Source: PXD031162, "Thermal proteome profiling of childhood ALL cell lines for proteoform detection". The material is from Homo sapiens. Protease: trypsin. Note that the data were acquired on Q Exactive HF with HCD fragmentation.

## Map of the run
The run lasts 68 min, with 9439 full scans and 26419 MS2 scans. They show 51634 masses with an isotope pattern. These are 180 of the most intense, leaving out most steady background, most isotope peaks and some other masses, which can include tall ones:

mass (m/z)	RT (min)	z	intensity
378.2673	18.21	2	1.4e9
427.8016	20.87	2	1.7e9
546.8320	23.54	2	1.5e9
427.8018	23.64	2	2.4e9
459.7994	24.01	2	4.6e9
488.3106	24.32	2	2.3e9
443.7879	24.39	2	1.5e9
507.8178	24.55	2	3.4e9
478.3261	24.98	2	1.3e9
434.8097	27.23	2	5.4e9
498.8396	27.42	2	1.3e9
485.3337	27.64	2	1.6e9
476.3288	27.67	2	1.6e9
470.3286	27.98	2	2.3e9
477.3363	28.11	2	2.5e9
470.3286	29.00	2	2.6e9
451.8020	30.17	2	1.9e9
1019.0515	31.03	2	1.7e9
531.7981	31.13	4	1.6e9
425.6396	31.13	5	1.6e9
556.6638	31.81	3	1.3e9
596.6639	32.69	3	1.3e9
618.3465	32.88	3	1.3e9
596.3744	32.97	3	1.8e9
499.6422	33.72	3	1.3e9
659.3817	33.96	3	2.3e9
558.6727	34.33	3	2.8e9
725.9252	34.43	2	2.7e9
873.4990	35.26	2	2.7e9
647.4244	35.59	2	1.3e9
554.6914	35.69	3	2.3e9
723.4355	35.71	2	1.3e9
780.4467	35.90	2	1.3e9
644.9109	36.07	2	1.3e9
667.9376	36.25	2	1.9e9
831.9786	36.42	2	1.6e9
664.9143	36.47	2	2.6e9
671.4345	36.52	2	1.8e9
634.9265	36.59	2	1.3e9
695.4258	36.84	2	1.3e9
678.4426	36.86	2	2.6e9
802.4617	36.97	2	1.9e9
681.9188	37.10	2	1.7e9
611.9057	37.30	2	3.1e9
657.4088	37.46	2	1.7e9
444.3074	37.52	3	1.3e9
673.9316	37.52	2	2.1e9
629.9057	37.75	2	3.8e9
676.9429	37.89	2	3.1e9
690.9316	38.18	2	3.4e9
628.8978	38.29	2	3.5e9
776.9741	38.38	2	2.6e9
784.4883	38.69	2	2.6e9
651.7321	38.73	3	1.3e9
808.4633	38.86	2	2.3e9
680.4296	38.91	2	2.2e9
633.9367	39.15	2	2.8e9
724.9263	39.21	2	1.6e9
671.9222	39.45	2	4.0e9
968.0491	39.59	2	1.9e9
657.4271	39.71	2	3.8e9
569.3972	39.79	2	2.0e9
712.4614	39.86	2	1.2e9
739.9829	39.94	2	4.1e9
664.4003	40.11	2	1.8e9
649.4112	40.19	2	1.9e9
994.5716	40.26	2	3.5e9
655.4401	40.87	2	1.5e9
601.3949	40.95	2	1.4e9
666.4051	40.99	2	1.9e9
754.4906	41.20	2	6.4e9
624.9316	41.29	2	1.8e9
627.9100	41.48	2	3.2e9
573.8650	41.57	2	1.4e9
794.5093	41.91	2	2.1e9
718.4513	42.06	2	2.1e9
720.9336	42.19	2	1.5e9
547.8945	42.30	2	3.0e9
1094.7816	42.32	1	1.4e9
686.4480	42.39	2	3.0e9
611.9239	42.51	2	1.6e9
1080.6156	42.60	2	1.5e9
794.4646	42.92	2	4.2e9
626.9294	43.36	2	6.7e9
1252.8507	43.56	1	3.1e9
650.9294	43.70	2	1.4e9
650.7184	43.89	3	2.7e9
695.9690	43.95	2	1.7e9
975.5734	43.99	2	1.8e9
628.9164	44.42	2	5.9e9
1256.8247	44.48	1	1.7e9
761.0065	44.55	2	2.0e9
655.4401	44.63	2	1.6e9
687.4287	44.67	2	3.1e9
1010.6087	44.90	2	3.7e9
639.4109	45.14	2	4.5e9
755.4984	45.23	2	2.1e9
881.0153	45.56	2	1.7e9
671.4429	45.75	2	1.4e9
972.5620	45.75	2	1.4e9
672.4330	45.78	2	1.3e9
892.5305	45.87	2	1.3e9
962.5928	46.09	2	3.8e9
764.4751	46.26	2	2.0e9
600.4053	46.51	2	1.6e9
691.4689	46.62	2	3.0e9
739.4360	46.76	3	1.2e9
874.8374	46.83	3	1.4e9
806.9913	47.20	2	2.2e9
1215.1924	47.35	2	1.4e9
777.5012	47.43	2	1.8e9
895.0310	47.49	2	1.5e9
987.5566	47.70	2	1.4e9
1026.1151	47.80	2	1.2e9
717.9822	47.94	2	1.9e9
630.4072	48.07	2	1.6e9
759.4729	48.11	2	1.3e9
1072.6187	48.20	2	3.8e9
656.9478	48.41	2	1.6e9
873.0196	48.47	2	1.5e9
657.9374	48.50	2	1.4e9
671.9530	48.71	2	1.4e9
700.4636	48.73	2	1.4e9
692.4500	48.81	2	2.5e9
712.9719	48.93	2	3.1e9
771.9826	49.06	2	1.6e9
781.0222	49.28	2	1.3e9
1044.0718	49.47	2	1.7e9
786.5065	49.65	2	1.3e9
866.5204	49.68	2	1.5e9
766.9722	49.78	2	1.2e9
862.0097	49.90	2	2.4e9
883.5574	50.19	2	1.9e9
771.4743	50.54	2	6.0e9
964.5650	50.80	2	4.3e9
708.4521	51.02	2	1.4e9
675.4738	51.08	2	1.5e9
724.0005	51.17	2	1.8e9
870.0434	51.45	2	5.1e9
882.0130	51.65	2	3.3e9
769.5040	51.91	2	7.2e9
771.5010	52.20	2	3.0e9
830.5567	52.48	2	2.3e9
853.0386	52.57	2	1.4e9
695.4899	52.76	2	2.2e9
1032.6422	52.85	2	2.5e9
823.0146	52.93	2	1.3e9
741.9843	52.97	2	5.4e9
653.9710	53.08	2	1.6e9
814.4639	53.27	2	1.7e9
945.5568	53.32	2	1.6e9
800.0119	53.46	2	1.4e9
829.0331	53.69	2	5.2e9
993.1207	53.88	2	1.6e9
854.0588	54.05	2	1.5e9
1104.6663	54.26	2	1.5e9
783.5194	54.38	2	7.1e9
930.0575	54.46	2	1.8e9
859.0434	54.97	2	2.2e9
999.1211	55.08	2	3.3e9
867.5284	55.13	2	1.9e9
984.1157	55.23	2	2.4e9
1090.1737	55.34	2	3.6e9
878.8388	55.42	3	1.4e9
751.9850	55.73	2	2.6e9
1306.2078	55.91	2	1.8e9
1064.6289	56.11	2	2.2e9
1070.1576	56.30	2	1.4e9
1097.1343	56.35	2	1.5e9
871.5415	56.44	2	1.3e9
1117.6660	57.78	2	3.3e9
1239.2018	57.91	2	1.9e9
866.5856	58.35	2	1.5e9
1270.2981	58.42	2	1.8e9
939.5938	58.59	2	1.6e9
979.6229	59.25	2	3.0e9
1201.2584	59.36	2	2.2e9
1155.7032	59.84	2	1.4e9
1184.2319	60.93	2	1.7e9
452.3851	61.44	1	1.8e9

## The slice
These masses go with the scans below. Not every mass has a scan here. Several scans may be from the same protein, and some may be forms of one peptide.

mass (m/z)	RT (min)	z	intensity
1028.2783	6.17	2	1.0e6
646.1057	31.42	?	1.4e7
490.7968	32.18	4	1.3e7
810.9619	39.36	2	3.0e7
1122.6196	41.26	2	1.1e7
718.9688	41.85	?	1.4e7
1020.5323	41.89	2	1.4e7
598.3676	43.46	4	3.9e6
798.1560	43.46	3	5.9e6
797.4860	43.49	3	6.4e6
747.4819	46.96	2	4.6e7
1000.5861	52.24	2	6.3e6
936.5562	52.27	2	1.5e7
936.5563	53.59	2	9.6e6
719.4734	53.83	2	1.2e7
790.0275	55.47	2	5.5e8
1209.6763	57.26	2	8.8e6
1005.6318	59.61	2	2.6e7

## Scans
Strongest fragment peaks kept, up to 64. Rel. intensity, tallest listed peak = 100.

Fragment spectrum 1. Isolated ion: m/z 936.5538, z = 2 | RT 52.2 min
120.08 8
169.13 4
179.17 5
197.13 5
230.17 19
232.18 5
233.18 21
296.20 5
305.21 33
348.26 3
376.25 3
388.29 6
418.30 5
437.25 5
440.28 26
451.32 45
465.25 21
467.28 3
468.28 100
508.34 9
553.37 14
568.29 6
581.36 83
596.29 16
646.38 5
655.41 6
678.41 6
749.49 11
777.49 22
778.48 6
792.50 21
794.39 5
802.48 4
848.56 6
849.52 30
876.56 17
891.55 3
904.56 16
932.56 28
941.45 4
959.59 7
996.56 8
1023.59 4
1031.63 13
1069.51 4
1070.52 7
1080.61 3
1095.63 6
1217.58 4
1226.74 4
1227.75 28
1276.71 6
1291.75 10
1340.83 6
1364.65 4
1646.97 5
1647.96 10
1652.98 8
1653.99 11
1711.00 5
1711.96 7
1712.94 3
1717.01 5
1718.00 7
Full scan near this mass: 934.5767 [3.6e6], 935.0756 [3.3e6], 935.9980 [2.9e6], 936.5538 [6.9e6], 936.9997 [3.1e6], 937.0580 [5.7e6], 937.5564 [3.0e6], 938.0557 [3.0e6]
Annotated peaks: y1 +K[TMTpro] (451.32); y4 +PLM (792.50); y5 +G (849.52); y6 +M[Oxidation] (996.56); y7 +V (1095.63); y9 +PV (1291.75); y9++ (646.38); b1 +[TMTpro]-Y (468.28); b2 +L (581.36); b3 +P (678.41); b4 +V (777.49); b5 +V (876.56); b6 +M[Oxidation] (1023.59); b7 +G (1080.61); y6-CH4SO (932.56); y7-CH4SO (1031.63); y9-CH4SO (1227.75); y10-CH4SO (1340.83); b6-CH4SO (959.59); b9-CH4SO (1226.74); a1 (440.28); a2 (553.37); a4 (749.49); a5 (848.56); prec-CH4SO++ (904.56); internal PV-CO (169.13); internal PV (197.13); internal PVV (296.20); whole tag (305.21)
Possible sequences:
#1 [TMTpro]-YLPVVM[Oxidation]GPLMK[TMTpro], 0.99
From: Importin-5 (IPO5, O00410)

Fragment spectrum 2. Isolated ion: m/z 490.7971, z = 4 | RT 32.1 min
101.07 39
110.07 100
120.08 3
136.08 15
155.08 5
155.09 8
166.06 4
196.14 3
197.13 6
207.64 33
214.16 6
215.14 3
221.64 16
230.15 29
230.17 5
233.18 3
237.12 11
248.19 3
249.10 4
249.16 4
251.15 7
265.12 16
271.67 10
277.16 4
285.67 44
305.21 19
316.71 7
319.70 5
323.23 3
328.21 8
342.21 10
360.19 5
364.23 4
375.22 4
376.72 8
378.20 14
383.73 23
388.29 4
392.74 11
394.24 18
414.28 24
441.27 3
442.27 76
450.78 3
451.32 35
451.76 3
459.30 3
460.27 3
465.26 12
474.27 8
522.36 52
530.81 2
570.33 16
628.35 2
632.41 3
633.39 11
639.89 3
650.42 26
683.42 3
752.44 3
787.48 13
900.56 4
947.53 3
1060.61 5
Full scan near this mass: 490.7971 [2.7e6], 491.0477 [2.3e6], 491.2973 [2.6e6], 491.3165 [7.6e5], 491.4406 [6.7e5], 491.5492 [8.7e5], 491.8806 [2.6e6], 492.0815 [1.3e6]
Annotated peaks: y1 +K[TMTpro] (451.32); y2 +A (522.36); y3 +Q (650.42); y4 +H (787.48); y4++ (394.24); y5 +I (900.56); y5++ (450.78); b1 +[TMTpro]-H (442.27); b1++ (221.64); b2 +Q (570.33); b2++ (285.67); b3 +I (683.42); b3++ (342.21); b4++ +T (392.74); b5 +Y (947.53); b5++ (474.27); b6 +L (1060.61); b6++ (530.81); y3-H2O (632.41); y3-NH3 (633.39); b2-NH3++ (277.16); b4-H2O++ (383.73); b5-H2O++ (465.26); a1 (414.28); internal IT-H2O (197.13); internal IT (215.14); internal TY-CO (237.12); internal IH (251.15); internal TY (265.12); internal ITY-H2O (360.19); internal LIH (364.23); internal ITY (378.20); imm. Q (101.07); imm. H (110.07); imm. Y (136.08); whole tag (305.21)
Possible sequences:
#1 [TMTpro]-HQITYLIHQAK[TMTpro], 0.99
From: Proline-rich protein PRCC (PRCC, Q92733)

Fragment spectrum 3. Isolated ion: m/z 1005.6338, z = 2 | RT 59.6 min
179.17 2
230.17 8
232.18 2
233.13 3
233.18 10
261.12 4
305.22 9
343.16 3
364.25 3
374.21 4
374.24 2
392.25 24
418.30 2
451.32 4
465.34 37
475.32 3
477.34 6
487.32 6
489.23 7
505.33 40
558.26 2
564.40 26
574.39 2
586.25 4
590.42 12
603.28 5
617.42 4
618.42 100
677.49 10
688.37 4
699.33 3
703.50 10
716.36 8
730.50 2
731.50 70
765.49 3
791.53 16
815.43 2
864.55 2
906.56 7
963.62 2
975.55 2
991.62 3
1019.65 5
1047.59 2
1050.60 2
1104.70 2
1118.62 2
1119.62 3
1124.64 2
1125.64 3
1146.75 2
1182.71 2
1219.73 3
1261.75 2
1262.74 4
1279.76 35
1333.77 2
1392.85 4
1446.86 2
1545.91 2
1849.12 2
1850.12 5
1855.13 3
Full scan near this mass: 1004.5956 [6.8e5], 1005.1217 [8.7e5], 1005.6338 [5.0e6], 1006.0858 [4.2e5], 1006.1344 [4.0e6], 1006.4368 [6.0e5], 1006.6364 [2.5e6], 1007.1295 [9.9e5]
Annotated peaks: no assignments
Possible sequences: no confident match

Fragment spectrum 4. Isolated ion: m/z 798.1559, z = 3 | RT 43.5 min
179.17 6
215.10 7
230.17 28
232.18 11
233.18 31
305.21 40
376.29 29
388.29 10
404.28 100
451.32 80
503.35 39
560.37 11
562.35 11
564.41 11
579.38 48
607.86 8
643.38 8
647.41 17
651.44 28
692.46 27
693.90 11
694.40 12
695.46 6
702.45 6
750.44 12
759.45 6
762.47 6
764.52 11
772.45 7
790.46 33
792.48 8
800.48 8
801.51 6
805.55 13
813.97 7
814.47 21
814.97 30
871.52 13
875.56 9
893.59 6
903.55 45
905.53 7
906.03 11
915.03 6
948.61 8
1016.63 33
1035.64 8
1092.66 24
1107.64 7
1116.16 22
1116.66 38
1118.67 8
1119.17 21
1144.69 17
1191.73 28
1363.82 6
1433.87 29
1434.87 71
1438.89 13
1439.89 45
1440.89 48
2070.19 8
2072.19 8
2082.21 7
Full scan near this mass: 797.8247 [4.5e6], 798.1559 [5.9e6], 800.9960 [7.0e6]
Annotated peaks: y1 +K[TMTpro] (451.32); y2 +L (564.41); y3 +S (651.44); y4 +L (764.52); b11++ (813.97); y5-NH3 (875.56); whole tag (305.21); b11++ M+1 (814.47); b11++ M+2 (814.97)
Possible sequences:
#1 [TMTpro]-YLRPHLEATLQLSLK[TMTpro] via the M+2 peak, 0.85
#2 another sequence or form, 0.15
From: Importin-5 (IPO5, O00410)

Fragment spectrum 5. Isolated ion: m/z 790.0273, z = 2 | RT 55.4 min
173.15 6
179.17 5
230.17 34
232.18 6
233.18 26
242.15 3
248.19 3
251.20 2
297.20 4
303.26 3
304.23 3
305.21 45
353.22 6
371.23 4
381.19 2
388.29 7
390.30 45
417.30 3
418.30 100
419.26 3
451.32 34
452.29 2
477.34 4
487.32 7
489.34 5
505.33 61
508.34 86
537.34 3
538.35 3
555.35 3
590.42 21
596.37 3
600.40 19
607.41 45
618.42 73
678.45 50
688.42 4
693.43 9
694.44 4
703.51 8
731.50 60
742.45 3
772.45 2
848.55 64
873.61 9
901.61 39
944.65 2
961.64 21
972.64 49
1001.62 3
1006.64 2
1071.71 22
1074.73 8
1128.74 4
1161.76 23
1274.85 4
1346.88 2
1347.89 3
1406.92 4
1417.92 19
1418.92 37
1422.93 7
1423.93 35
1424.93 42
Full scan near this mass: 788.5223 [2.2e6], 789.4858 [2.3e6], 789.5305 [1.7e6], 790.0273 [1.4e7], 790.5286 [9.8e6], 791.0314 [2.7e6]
Annotated peaks: y1 +K[TMTpro] (451.32); y2 +G (508.34); y3 +V (607.41); y4 +A (678.45); y6 +GL (848.55); y7 +I (961.64); y8 +L (1074.73); y9 +S (1161.76); b1 +[TMTpro]-I (418.30); b2 +S (505.33); b3 +L (618.42); b4 +I (731.50); b6 +GL (901.61); b7 +A (972.64); b8 +V (1071.71); b9 +G (1128.74); b2-H2O (487.32); b3-H2O (600.40); a1 (390.30); a2 (477.34); a3 (590.42); a4 (703.51); a6 (873.61); a7 (944.65); internal GLA (242.15); internal SLIG (371.23); whole tag (305.21)
Possible sequences:
#1 [TMTpro]-ISLIGLAVGK[TMTpro], 0.99
From: Importin-5 (IPO5, O00410)

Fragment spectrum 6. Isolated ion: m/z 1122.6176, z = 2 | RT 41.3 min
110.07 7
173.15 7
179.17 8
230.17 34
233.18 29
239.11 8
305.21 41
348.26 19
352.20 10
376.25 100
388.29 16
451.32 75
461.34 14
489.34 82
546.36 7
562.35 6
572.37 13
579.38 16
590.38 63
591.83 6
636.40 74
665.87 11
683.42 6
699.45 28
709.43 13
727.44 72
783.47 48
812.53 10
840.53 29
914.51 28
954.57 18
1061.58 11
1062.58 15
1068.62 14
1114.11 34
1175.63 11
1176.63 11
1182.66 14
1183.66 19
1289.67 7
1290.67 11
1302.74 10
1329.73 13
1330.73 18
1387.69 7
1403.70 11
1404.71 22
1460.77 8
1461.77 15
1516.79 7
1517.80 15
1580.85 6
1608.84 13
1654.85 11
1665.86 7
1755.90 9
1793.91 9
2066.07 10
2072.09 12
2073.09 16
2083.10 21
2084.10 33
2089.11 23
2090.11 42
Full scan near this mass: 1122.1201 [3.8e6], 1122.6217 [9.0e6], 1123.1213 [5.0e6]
Annotated peaks: y1 +K[TMTpro] (451.32); y2 +Q (579.38); y3 +G (636.40); y4 +F (783.47); y5 +M (914.51); y6 +F (1061.58); y7 +N (1175.63); y8 +N (1289.67); y9 +N (1403.70); y10 +L (1516.79); b1 +[TMTpro]-A (376.25); b2 +I (489.34); b3 +T (590.38); b4 +H (727.44); b5 +L (840.53); b6 +N (954.57); b7 +N (1068.62); b8 +N (1182.66); b8++ (591.83); b9 +F (1329.73); b10 +M (1460.77); y2-NH3 (562.35); b3-H2O (572.37); b4-H2O (709.43); a1 (348.26); a2 (461.34); a4 (699.45); a5 (812.53); internal TH (239.11); internal ITH (352.20); imm. H (110.07); whole tag (305.21); y6 M+1 (1062.58); y7 M+1 (1176.63); b8 M+1 (1183.66); y8 M+1 (1290.67); b9 M+1 (1330.73); y9 M+1 (1404.71); b10 M+1 (1461.77); y10 M+1 (1517.80)
Possible sequences:
#1 [TMTpro]-AITHLNNNFMFGQK[TMTpro] via the M+1 peak, 0.90
From: Heterogeneous nuclear ribonucleoprotein L (HNRNPL, P14866)

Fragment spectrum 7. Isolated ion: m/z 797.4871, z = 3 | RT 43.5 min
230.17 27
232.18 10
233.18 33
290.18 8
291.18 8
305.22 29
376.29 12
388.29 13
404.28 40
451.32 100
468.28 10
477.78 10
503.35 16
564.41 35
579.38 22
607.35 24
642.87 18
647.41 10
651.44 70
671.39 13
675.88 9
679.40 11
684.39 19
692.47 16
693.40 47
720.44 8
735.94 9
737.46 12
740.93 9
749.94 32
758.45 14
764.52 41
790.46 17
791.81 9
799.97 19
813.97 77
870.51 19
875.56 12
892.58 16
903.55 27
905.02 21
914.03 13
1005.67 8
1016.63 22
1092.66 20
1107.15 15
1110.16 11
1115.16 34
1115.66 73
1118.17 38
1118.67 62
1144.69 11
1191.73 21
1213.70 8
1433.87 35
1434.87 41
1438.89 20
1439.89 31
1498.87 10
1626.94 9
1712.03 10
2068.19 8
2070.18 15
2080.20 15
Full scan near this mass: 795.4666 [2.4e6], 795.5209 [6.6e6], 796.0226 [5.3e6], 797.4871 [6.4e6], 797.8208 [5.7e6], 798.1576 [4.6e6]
Annotated peaks: y1 +K[TMTpro] (451.32); y2 +L (564.41); y3 +S (651.44); y4 +L (764.52); y5 +Q (892.58); y6 +L (1005.67); b1 +[TMTpro]-Y (468.28); b3 +LR (737.46); b7 (1213.70); b7++ (607.35); b8++ +A (642.87); b9++ +T (693.40); b10 +L (1498.87); b10++ (749.94); b11 +Q (1626.94); b11++ (813.97); b12++ +L (870.51); b13++ +S (914.03); y5-NH3 (875.56); b3-NH3 (720.44); b5-NH3++ (477.78); b9-H2O++ (684.39); b10-H2O++ (740.93); b13-H2O++ (905.02); prec-NH3+++ (791.81); whole tag (305.22)
Possible sequences:
#1 [TMTpro]-YLRPHLEATLQLSLK[TMTpro], 0.99
From: Importin-5 (IPO5, O00410)

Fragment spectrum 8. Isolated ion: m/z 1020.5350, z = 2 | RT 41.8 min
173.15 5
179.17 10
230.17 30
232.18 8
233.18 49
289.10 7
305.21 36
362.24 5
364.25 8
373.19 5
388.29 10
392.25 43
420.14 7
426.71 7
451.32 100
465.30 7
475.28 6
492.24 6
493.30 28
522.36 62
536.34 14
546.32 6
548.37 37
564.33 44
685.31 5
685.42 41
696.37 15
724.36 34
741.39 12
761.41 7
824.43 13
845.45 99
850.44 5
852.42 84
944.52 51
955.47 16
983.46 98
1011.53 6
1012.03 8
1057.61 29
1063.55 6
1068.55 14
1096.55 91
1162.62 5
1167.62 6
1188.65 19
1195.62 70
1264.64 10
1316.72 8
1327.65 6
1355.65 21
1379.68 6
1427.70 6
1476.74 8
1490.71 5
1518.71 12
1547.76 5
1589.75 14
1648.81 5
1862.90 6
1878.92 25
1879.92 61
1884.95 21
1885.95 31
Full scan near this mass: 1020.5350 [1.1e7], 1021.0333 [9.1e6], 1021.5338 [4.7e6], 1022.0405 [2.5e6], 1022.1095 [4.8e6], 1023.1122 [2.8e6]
Annotated peaks: y1 +K[TMTpro] (451.32); y2 +A (522.36); y3 +Y (685.42); y4 +C[Carbamidomethyl] (845.45); y5 +V (944.52); y6 +L (1057.61); y7 +M (1188.65); y9 +C[Carbamidomethyl]Q (1476.74); y10 +A (1547.76); y11 +T (1648.81); b1 +[TMTpro]-S (392.25); b2 +T (493.30); b3 +A (564.33); b4 +C[Carbamidomethyl] (724.36); b5 +Q (852.42); b6 +M (983.46); b7 +L (1096.55); b8 +V (1195.62); b9 +C[Carbamidomethyl] (1355.65); b10 +Y (1518.71); b11 +A (1589.75); b2-H2O (475.28); b3-H2O (546.32); a1 (364.25); a2 (465.30); a3 (536.34); a4 (696.37); a5 (824.43); a6 (955.47); a7 (1068.55); a8 (1167.62); a9 (1327.65); a10 (1490.71); prec-H2O++ (1011.53); internal C[Carbamidomethyl]Q (289.10); internal QML (373.19); internal C[Carbamidomethyl]QM (420.14); whole tag (305.21); prec-H2O++ M+1 (1012.03)
Possible sequences:
#1 [TMTpro]-STAC[Carbamidomethyl]QMLVC[Carbamidomethyl]YAK[TMTpro], 0.99
From: Importin-5 (IPO5, O00410)

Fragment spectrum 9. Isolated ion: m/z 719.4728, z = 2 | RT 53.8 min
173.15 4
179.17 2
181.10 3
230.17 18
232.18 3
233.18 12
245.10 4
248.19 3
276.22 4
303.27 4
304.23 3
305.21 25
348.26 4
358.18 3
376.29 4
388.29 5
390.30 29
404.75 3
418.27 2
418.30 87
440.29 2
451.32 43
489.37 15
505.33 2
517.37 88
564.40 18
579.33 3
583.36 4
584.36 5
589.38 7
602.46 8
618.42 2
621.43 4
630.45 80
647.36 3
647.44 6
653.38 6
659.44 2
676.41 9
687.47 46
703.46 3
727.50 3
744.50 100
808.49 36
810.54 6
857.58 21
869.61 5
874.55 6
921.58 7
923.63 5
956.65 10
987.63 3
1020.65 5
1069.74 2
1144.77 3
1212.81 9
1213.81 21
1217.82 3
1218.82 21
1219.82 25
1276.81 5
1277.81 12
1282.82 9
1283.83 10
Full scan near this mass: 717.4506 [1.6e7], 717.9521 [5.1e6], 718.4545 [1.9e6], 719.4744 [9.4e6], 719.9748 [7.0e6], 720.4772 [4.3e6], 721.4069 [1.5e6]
Annotated peaks: y1 +K[TMTpro] (451.32); y2 +I (564.40); y4 +PM[Oxidation] (808.49); y4++ (404.75); y5 +L (921.58); y6 +V (1020.65); b1 +[TMTpro]-L (418.30); b2 +V (517.37); b3 +L (630.45); b4 +P (727.50); b6 +M[Oxidation]I (987.63); y3-CH4SO (647.44); y4-CH4SO (744.50); y5-CH4SO (857.58); y6-CH4SO (956.65); b5-CH4SO (810.54); b6-CH4SO (923.63); a1 (390.30); a2 (489.37); a3 (602.46); prec-CH4SO++ (687.47); internal PM[Oxidation] (245.10); internal LPM[Oxidation] (358.18); whole tag (305.21)
Possible sequences:
#1 [TMTpro]-LVLPM[Oxidation]IK[TMTpro], 0.99
From: Importin-5 (IPO5, O00410)

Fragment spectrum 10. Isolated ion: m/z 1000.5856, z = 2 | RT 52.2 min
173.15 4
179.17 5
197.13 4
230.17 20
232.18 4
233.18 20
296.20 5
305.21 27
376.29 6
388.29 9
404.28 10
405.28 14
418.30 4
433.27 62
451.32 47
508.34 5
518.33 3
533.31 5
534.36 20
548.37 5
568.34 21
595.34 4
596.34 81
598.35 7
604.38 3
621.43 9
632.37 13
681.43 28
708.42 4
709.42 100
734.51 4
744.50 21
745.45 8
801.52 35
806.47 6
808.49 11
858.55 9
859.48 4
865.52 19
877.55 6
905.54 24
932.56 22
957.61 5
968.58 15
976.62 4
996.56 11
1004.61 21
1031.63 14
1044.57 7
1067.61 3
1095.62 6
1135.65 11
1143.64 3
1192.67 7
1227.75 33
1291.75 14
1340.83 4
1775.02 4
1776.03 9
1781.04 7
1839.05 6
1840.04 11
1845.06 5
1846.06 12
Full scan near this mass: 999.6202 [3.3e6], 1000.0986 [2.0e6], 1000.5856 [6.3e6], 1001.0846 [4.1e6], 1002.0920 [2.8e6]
Relative to scan 1, this peptide measures about 128.06 Da heavier. The two peak together, so the shorter may have broken off the longer in the ion source. Recurring here: that scan's y1, y6, y7 and y9. Moved by the same mass: that scan's b1 to 596.34 (b2 here), b2 to 709.42 (b3 here), b3 to 806.47 (b4 here), b4 to 905.54 (b5 here), b5 to 1004.61 (b6 here).
Annotated peaks: y1 +K[TMTpro] (451.32); y2 +M[Oxidation] (598.35); y4 +PL (808.49); y5 +G (865.52); y6 +M (996.56); y7 +V (1095.62); y9 +PV (1291.75); b1 +[TMTpro]-Q (433.27); b2 +Y (596.34); b3 +L (709.42); b4 +P (806.47); b5 +V (905.54); b6 +V (1004.61); b7 +M (1135.65); b8 +G (1192.67); y2-CH4SO (534.36); y4-CH4SO (744.50); y5-CH4SO (801.52); y6-CH4SO (932.56); y7-CH4SO (1031.63); y9-CH4SO (1227.75); y10-CH4SO (1340.83); a1 (405.28); a2 (568.34); a3 (681.43); a5 (877.55); a6 (976.62); prec-CH4SO++ (968.58); internal PV (197.13); internal PVV (296.20); whole tag (305.21)
Possible sequences:
#1 [TMTpro]-QYLPVVMGPLM[Oxidation]K[TMTpro], 0.99
From: Importin-5 (IPO5, O00410)

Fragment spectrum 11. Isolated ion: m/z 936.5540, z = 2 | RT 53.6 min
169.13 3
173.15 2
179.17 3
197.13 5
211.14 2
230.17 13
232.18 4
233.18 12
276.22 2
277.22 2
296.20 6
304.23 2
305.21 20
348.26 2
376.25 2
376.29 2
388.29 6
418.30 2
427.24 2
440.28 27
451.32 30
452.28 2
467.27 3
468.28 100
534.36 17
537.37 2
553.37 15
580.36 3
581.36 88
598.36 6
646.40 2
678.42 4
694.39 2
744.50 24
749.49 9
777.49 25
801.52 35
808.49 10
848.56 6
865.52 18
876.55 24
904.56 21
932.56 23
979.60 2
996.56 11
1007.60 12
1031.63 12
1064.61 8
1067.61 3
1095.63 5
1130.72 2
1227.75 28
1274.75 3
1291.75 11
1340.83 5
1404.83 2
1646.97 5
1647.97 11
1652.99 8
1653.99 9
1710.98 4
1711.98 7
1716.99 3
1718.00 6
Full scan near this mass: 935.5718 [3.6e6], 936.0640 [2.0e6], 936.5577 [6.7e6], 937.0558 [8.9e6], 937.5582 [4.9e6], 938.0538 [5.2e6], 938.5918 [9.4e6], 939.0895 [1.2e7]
The same precursor as scan 1. A modification may sit on another residue here, which would move the fragments between the two sites. Recurring here: that scan's b2, b3, b4, b5, y1, y6, y7 and y9.
Annotated peaks: y1 +K[TMTpro] (451.32); y2 +M[Oxidation] (598.36); y4 +PL (808.49); y5 +G (865.52); y6 +M (996.56); y7 +V (1095.63); y9 +PV (1291.75); y10 +L (1404.83); b1 +[TMTpro]-Y (468.28); b2 +L (581.36); b3 +P (678.42); b4 +V (777.49); b5 +V (876.55); b6 +M (1007.60); b7 +G (1064.61); b9 +PL (1274.75); y2-CH4SO (534.36); y4-CH4SO (744.50); y5-CH4SO (801.52); y6-CH4SO (932.56); y7-CH4SO (1031.63); y9-CH4SO (1227.75); y10-CH4SO (1340.83); a1 (440.28); a2 (553.37); a4 (749.49); a5 (848.56); a6 (979.60); prec-CH4SO++ (904.56); internal PV-CO (169.13); internal PV (197.13); internal LP (211.14); internal PVV (296.20); internal PVVM (427.24); whole tag (305.21)
Possible sequences:
#1 [TMTpro]-YLPVVMGPLM[Oxidation]K[TMTpro], 0.99
From: Importin-5 (IPO5, O00410)

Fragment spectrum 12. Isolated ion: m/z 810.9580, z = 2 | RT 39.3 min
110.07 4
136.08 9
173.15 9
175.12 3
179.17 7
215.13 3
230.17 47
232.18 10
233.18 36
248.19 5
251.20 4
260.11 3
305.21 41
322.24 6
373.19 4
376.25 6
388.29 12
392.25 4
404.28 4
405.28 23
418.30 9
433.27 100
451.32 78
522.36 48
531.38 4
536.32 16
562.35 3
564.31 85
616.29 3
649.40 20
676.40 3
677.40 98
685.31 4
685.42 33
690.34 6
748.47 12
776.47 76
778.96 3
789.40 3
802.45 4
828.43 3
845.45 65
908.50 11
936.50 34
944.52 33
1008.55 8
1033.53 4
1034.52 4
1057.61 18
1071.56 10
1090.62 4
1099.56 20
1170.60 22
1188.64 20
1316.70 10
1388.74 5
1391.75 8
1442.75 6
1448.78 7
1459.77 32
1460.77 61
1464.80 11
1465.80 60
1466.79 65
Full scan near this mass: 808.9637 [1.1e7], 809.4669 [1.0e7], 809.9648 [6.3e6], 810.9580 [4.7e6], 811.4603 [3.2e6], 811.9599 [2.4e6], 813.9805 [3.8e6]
Compared with scan 8, this peptide measures about 419.15 Da lighter. Shared peaks include scan 8's y1, y2, y3, y4, y5, y6 and y7. Moved by the same mass: that scan's b5 to 433.27 (b1 here), b6 to 564.31 (b2 here), b7 to 677.40 (b3 here), b8 to 776.47 (b4 here), b9 to 936.50 (b5 here).
Annotated peaks: y1 +K[TMTpro] (451.32); y2 +A (522.36); y3 +Y (685.42); y4 +C[Carbamidomethyl] (845.45); y5 +V (944.52); y6 +L (1057.61); y7 +M (1188.64); b1 +[TMTpro]-Q (433.27); b2 +M (564.31); b3 +L (677.40); b4 +V (776.47); b5 +C[Carbamidomethyl] (936.50); b6 +Y (1099.56); b7 +A (1170.60); y4-NH3 (828.43); a1 (405.28); a2 (536.32); a3 (649.40); a4 (748.47); a5 (908.50); a6 (1071.56); prec-NH3++ (802.45); internal VC[Carbamidomethyl] (260.11); internal LVC[Carbamidomethyl] (373.19); imm. Y (136.08); whole tag (305.21)
Possible sequences:
#1 [TMTpro]-QMLVC[Carbamidomethyl]YAK[TMTpro], 0.99
From: Importin-5 (IPO5, O00410)

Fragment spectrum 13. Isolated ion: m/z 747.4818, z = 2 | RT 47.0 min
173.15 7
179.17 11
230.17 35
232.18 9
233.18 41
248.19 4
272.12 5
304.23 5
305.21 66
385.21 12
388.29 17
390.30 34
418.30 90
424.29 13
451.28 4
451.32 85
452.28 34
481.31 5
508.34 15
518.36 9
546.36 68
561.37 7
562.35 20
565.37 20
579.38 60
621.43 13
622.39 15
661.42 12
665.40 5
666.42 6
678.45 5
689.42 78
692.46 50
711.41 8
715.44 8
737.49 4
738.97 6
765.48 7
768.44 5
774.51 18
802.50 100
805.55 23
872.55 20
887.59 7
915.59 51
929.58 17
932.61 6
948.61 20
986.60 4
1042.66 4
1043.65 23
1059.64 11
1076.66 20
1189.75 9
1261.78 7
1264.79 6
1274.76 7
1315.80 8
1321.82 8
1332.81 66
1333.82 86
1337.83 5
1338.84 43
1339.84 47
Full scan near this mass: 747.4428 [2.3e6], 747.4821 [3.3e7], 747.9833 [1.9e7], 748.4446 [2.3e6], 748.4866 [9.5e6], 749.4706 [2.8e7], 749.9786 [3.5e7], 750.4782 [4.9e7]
Annotated peaks: y1 +K[TMTpro] (451.32); y2 +Q (579.38); y3 +I (692.46); y4 +L (805.55); y5 +E[Methyl] (948.61); y6 +Q (1076.66); b1 +[TMTpro]-L (418.30); b2 +Q (546.36); b3 +E[Methyl] (689.42); b4 +L (802.50); b5 +I (915.59); b6 +Q (1043.65); y2-H2O (561.37); y2-NH3 (562.35); y6-NH3 (1059.64); a1 (390.30); a2 (518.36); a3 (661.42); a4 (774.51); a5 (887.59); prec-NH3++ (738.97); internal QE[Methyl] (272.12); internal QE[Methyl]L (385.21); whole tag (305.21)
Possible sequences:
#1 [TMTpro]-LQE[Methyl]LIQK[TMTpro], 0.90
From: Importin-5 (IPO5, O00410)

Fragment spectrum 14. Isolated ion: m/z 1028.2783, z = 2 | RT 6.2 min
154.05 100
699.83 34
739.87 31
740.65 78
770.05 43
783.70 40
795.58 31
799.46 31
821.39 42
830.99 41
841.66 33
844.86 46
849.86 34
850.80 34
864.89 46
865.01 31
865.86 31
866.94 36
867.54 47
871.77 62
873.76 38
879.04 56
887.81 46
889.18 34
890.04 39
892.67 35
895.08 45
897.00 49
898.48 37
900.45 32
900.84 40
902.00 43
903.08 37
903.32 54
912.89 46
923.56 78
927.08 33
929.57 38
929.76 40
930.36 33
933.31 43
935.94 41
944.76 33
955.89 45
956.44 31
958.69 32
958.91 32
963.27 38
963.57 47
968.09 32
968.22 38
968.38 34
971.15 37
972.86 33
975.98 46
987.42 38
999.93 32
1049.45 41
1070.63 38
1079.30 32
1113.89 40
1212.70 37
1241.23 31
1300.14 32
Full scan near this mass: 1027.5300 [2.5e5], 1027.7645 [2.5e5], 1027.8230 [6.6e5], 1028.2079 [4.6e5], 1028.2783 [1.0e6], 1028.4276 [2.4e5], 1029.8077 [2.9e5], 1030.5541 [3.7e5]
Annotated peaks: no assignments
Possible sequences: unassigned

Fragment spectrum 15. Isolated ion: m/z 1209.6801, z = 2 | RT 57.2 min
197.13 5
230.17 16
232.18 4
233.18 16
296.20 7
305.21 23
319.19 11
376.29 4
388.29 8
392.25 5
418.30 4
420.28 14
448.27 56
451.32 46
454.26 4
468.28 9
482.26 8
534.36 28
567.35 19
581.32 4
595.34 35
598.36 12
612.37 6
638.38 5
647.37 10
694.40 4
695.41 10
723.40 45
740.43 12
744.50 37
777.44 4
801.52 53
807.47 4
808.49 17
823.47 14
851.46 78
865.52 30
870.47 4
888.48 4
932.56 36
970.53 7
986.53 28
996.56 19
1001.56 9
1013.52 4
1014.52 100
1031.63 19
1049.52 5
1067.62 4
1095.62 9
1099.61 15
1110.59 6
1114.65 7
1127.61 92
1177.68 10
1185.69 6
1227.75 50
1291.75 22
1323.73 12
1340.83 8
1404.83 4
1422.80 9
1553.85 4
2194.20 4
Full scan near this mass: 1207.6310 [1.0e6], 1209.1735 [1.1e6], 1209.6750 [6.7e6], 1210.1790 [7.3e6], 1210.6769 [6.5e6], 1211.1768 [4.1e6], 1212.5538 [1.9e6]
Relative to scan 10, the neutral mass is about 418.19 Da heavier. Recurring here: scan 10's y1, y2, y4, y5, y6, y7 and y9. Moved by the same mass: scan 10's b1 to 851.46 (b4 here), b2 to 1014.52 (b5 here), b3 to 1127.61 (b6 here), b5 to 1323.73 (b8 here), b6 to 1422.80 (b9 here).
Annotated peaks: y1 +K[TMTpro] (451.32); y2 +M[Oxidation] (598.36); y4 +PL (808.49); y5 +G (865.52); y6 +M (996.56); y7 +V (1095.62); y9 +PV (1291.75); y10 +L (1404.83); b1 +[TMTpro]-E[Methyl] (448.27); b2 +F (595.34); b3 +Q (723.40); b4 +Q (851.46); b5 +Y (1014.52); b6 +L (1127.61); b8 +PV (1323.73); b9 +V (1422.80); b10 +M (1553.85); y2-CH4SO (534.36); y4-CH4SO (744.50); y5-CH4SO (801.52); y6-CH4SO (932.56); y7-CH4SO (1031.63); y9-CH4SO (1227.75); y10-CH4SO (1340.83); y10-NH3++ (694.40); b6-NH3 (1110.59); a1 (420.28); a2 (567.35); a3 (695.41); a4 (823.47); a5 (986.53); a6 (1099.61); prec-CH4SO++ (1177.68); internal PV (197.13); internal PVV (296.20); whole tag (305.21)
Possible sequences:
#1 [TMTpro]-E[Methyl]FQQYLPVVMGPLM[Oxidation]K[TMTpro], 0.90
From: Importin-5 (IPO5, O00410)

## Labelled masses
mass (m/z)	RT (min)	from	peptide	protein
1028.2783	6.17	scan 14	unlabelled	-
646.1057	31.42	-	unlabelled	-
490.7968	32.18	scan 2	[TMTpro]-HQITYLIHQAK[TMTpro]	PRCC
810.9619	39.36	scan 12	[TMTpro]-QMLVC[Carbamidomethyl]YAK[TMTpro]	IPO5
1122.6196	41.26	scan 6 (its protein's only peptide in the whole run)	[TMTpro]-AITHLNNNFMFGQK[TMTpro] via the M+1 peak	HNRNPL (rests on one peptide)
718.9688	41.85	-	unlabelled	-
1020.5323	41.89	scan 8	[TMTpro]-STAC[Carbamidomethyl]QMLVC[Carbamidomethyl]YAK[TMTpro]	IPO5
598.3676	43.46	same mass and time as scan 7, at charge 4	[TMTpro]-YLRPHLEATLQLSLK[TMTpro]	IPO5
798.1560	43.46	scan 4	[TMTpro]-YLRPHLEATLQLSLK[TMTpro] via the M+2 peak	IPO5
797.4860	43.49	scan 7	[TMTpro]-YLRPHLEATLQLSLK[TMTpro]	IPO5
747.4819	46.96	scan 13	[TMTpro]-LQE[Methyl]LIQK[TMTpro]	IPO5
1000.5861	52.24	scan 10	[TMTpro]-QYLPVVMGPLM[Oxidation]K[TMTpro]	IPO5
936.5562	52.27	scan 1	[TMTpro]-YLPVVM[Oxidation]GPLMK[TMTpro]	IPO5
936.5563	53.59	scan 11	[TMTpro]-YLPVVMGPLM[Oxidation]K[TMTpro]	IPO5
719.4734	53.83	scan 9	[TMTpro]-LVLPM[Oxidation]IK[TMTpro]	IPO5
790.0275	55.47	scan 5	[TMTpro]-ISLIGLAVGK[TMTpro]	IPO5
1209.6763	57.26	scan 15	[TMTpro]-E[Methyl]FQQYLPVVMGPLM[Oxidation]K[TMTpro]	IPO5
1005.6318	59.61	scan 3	unlabelled	-

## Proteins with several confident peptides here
- Scans 1, 4, 5, 7, 8, 9, 10, 11, 12, 13 and 15: 9 peptides of Importin-5 (IPO5, O00410). These scans cover residues 250-264, 354-360, 497-503, 561-570, 618-632 and 679-690 of its 1097 residues.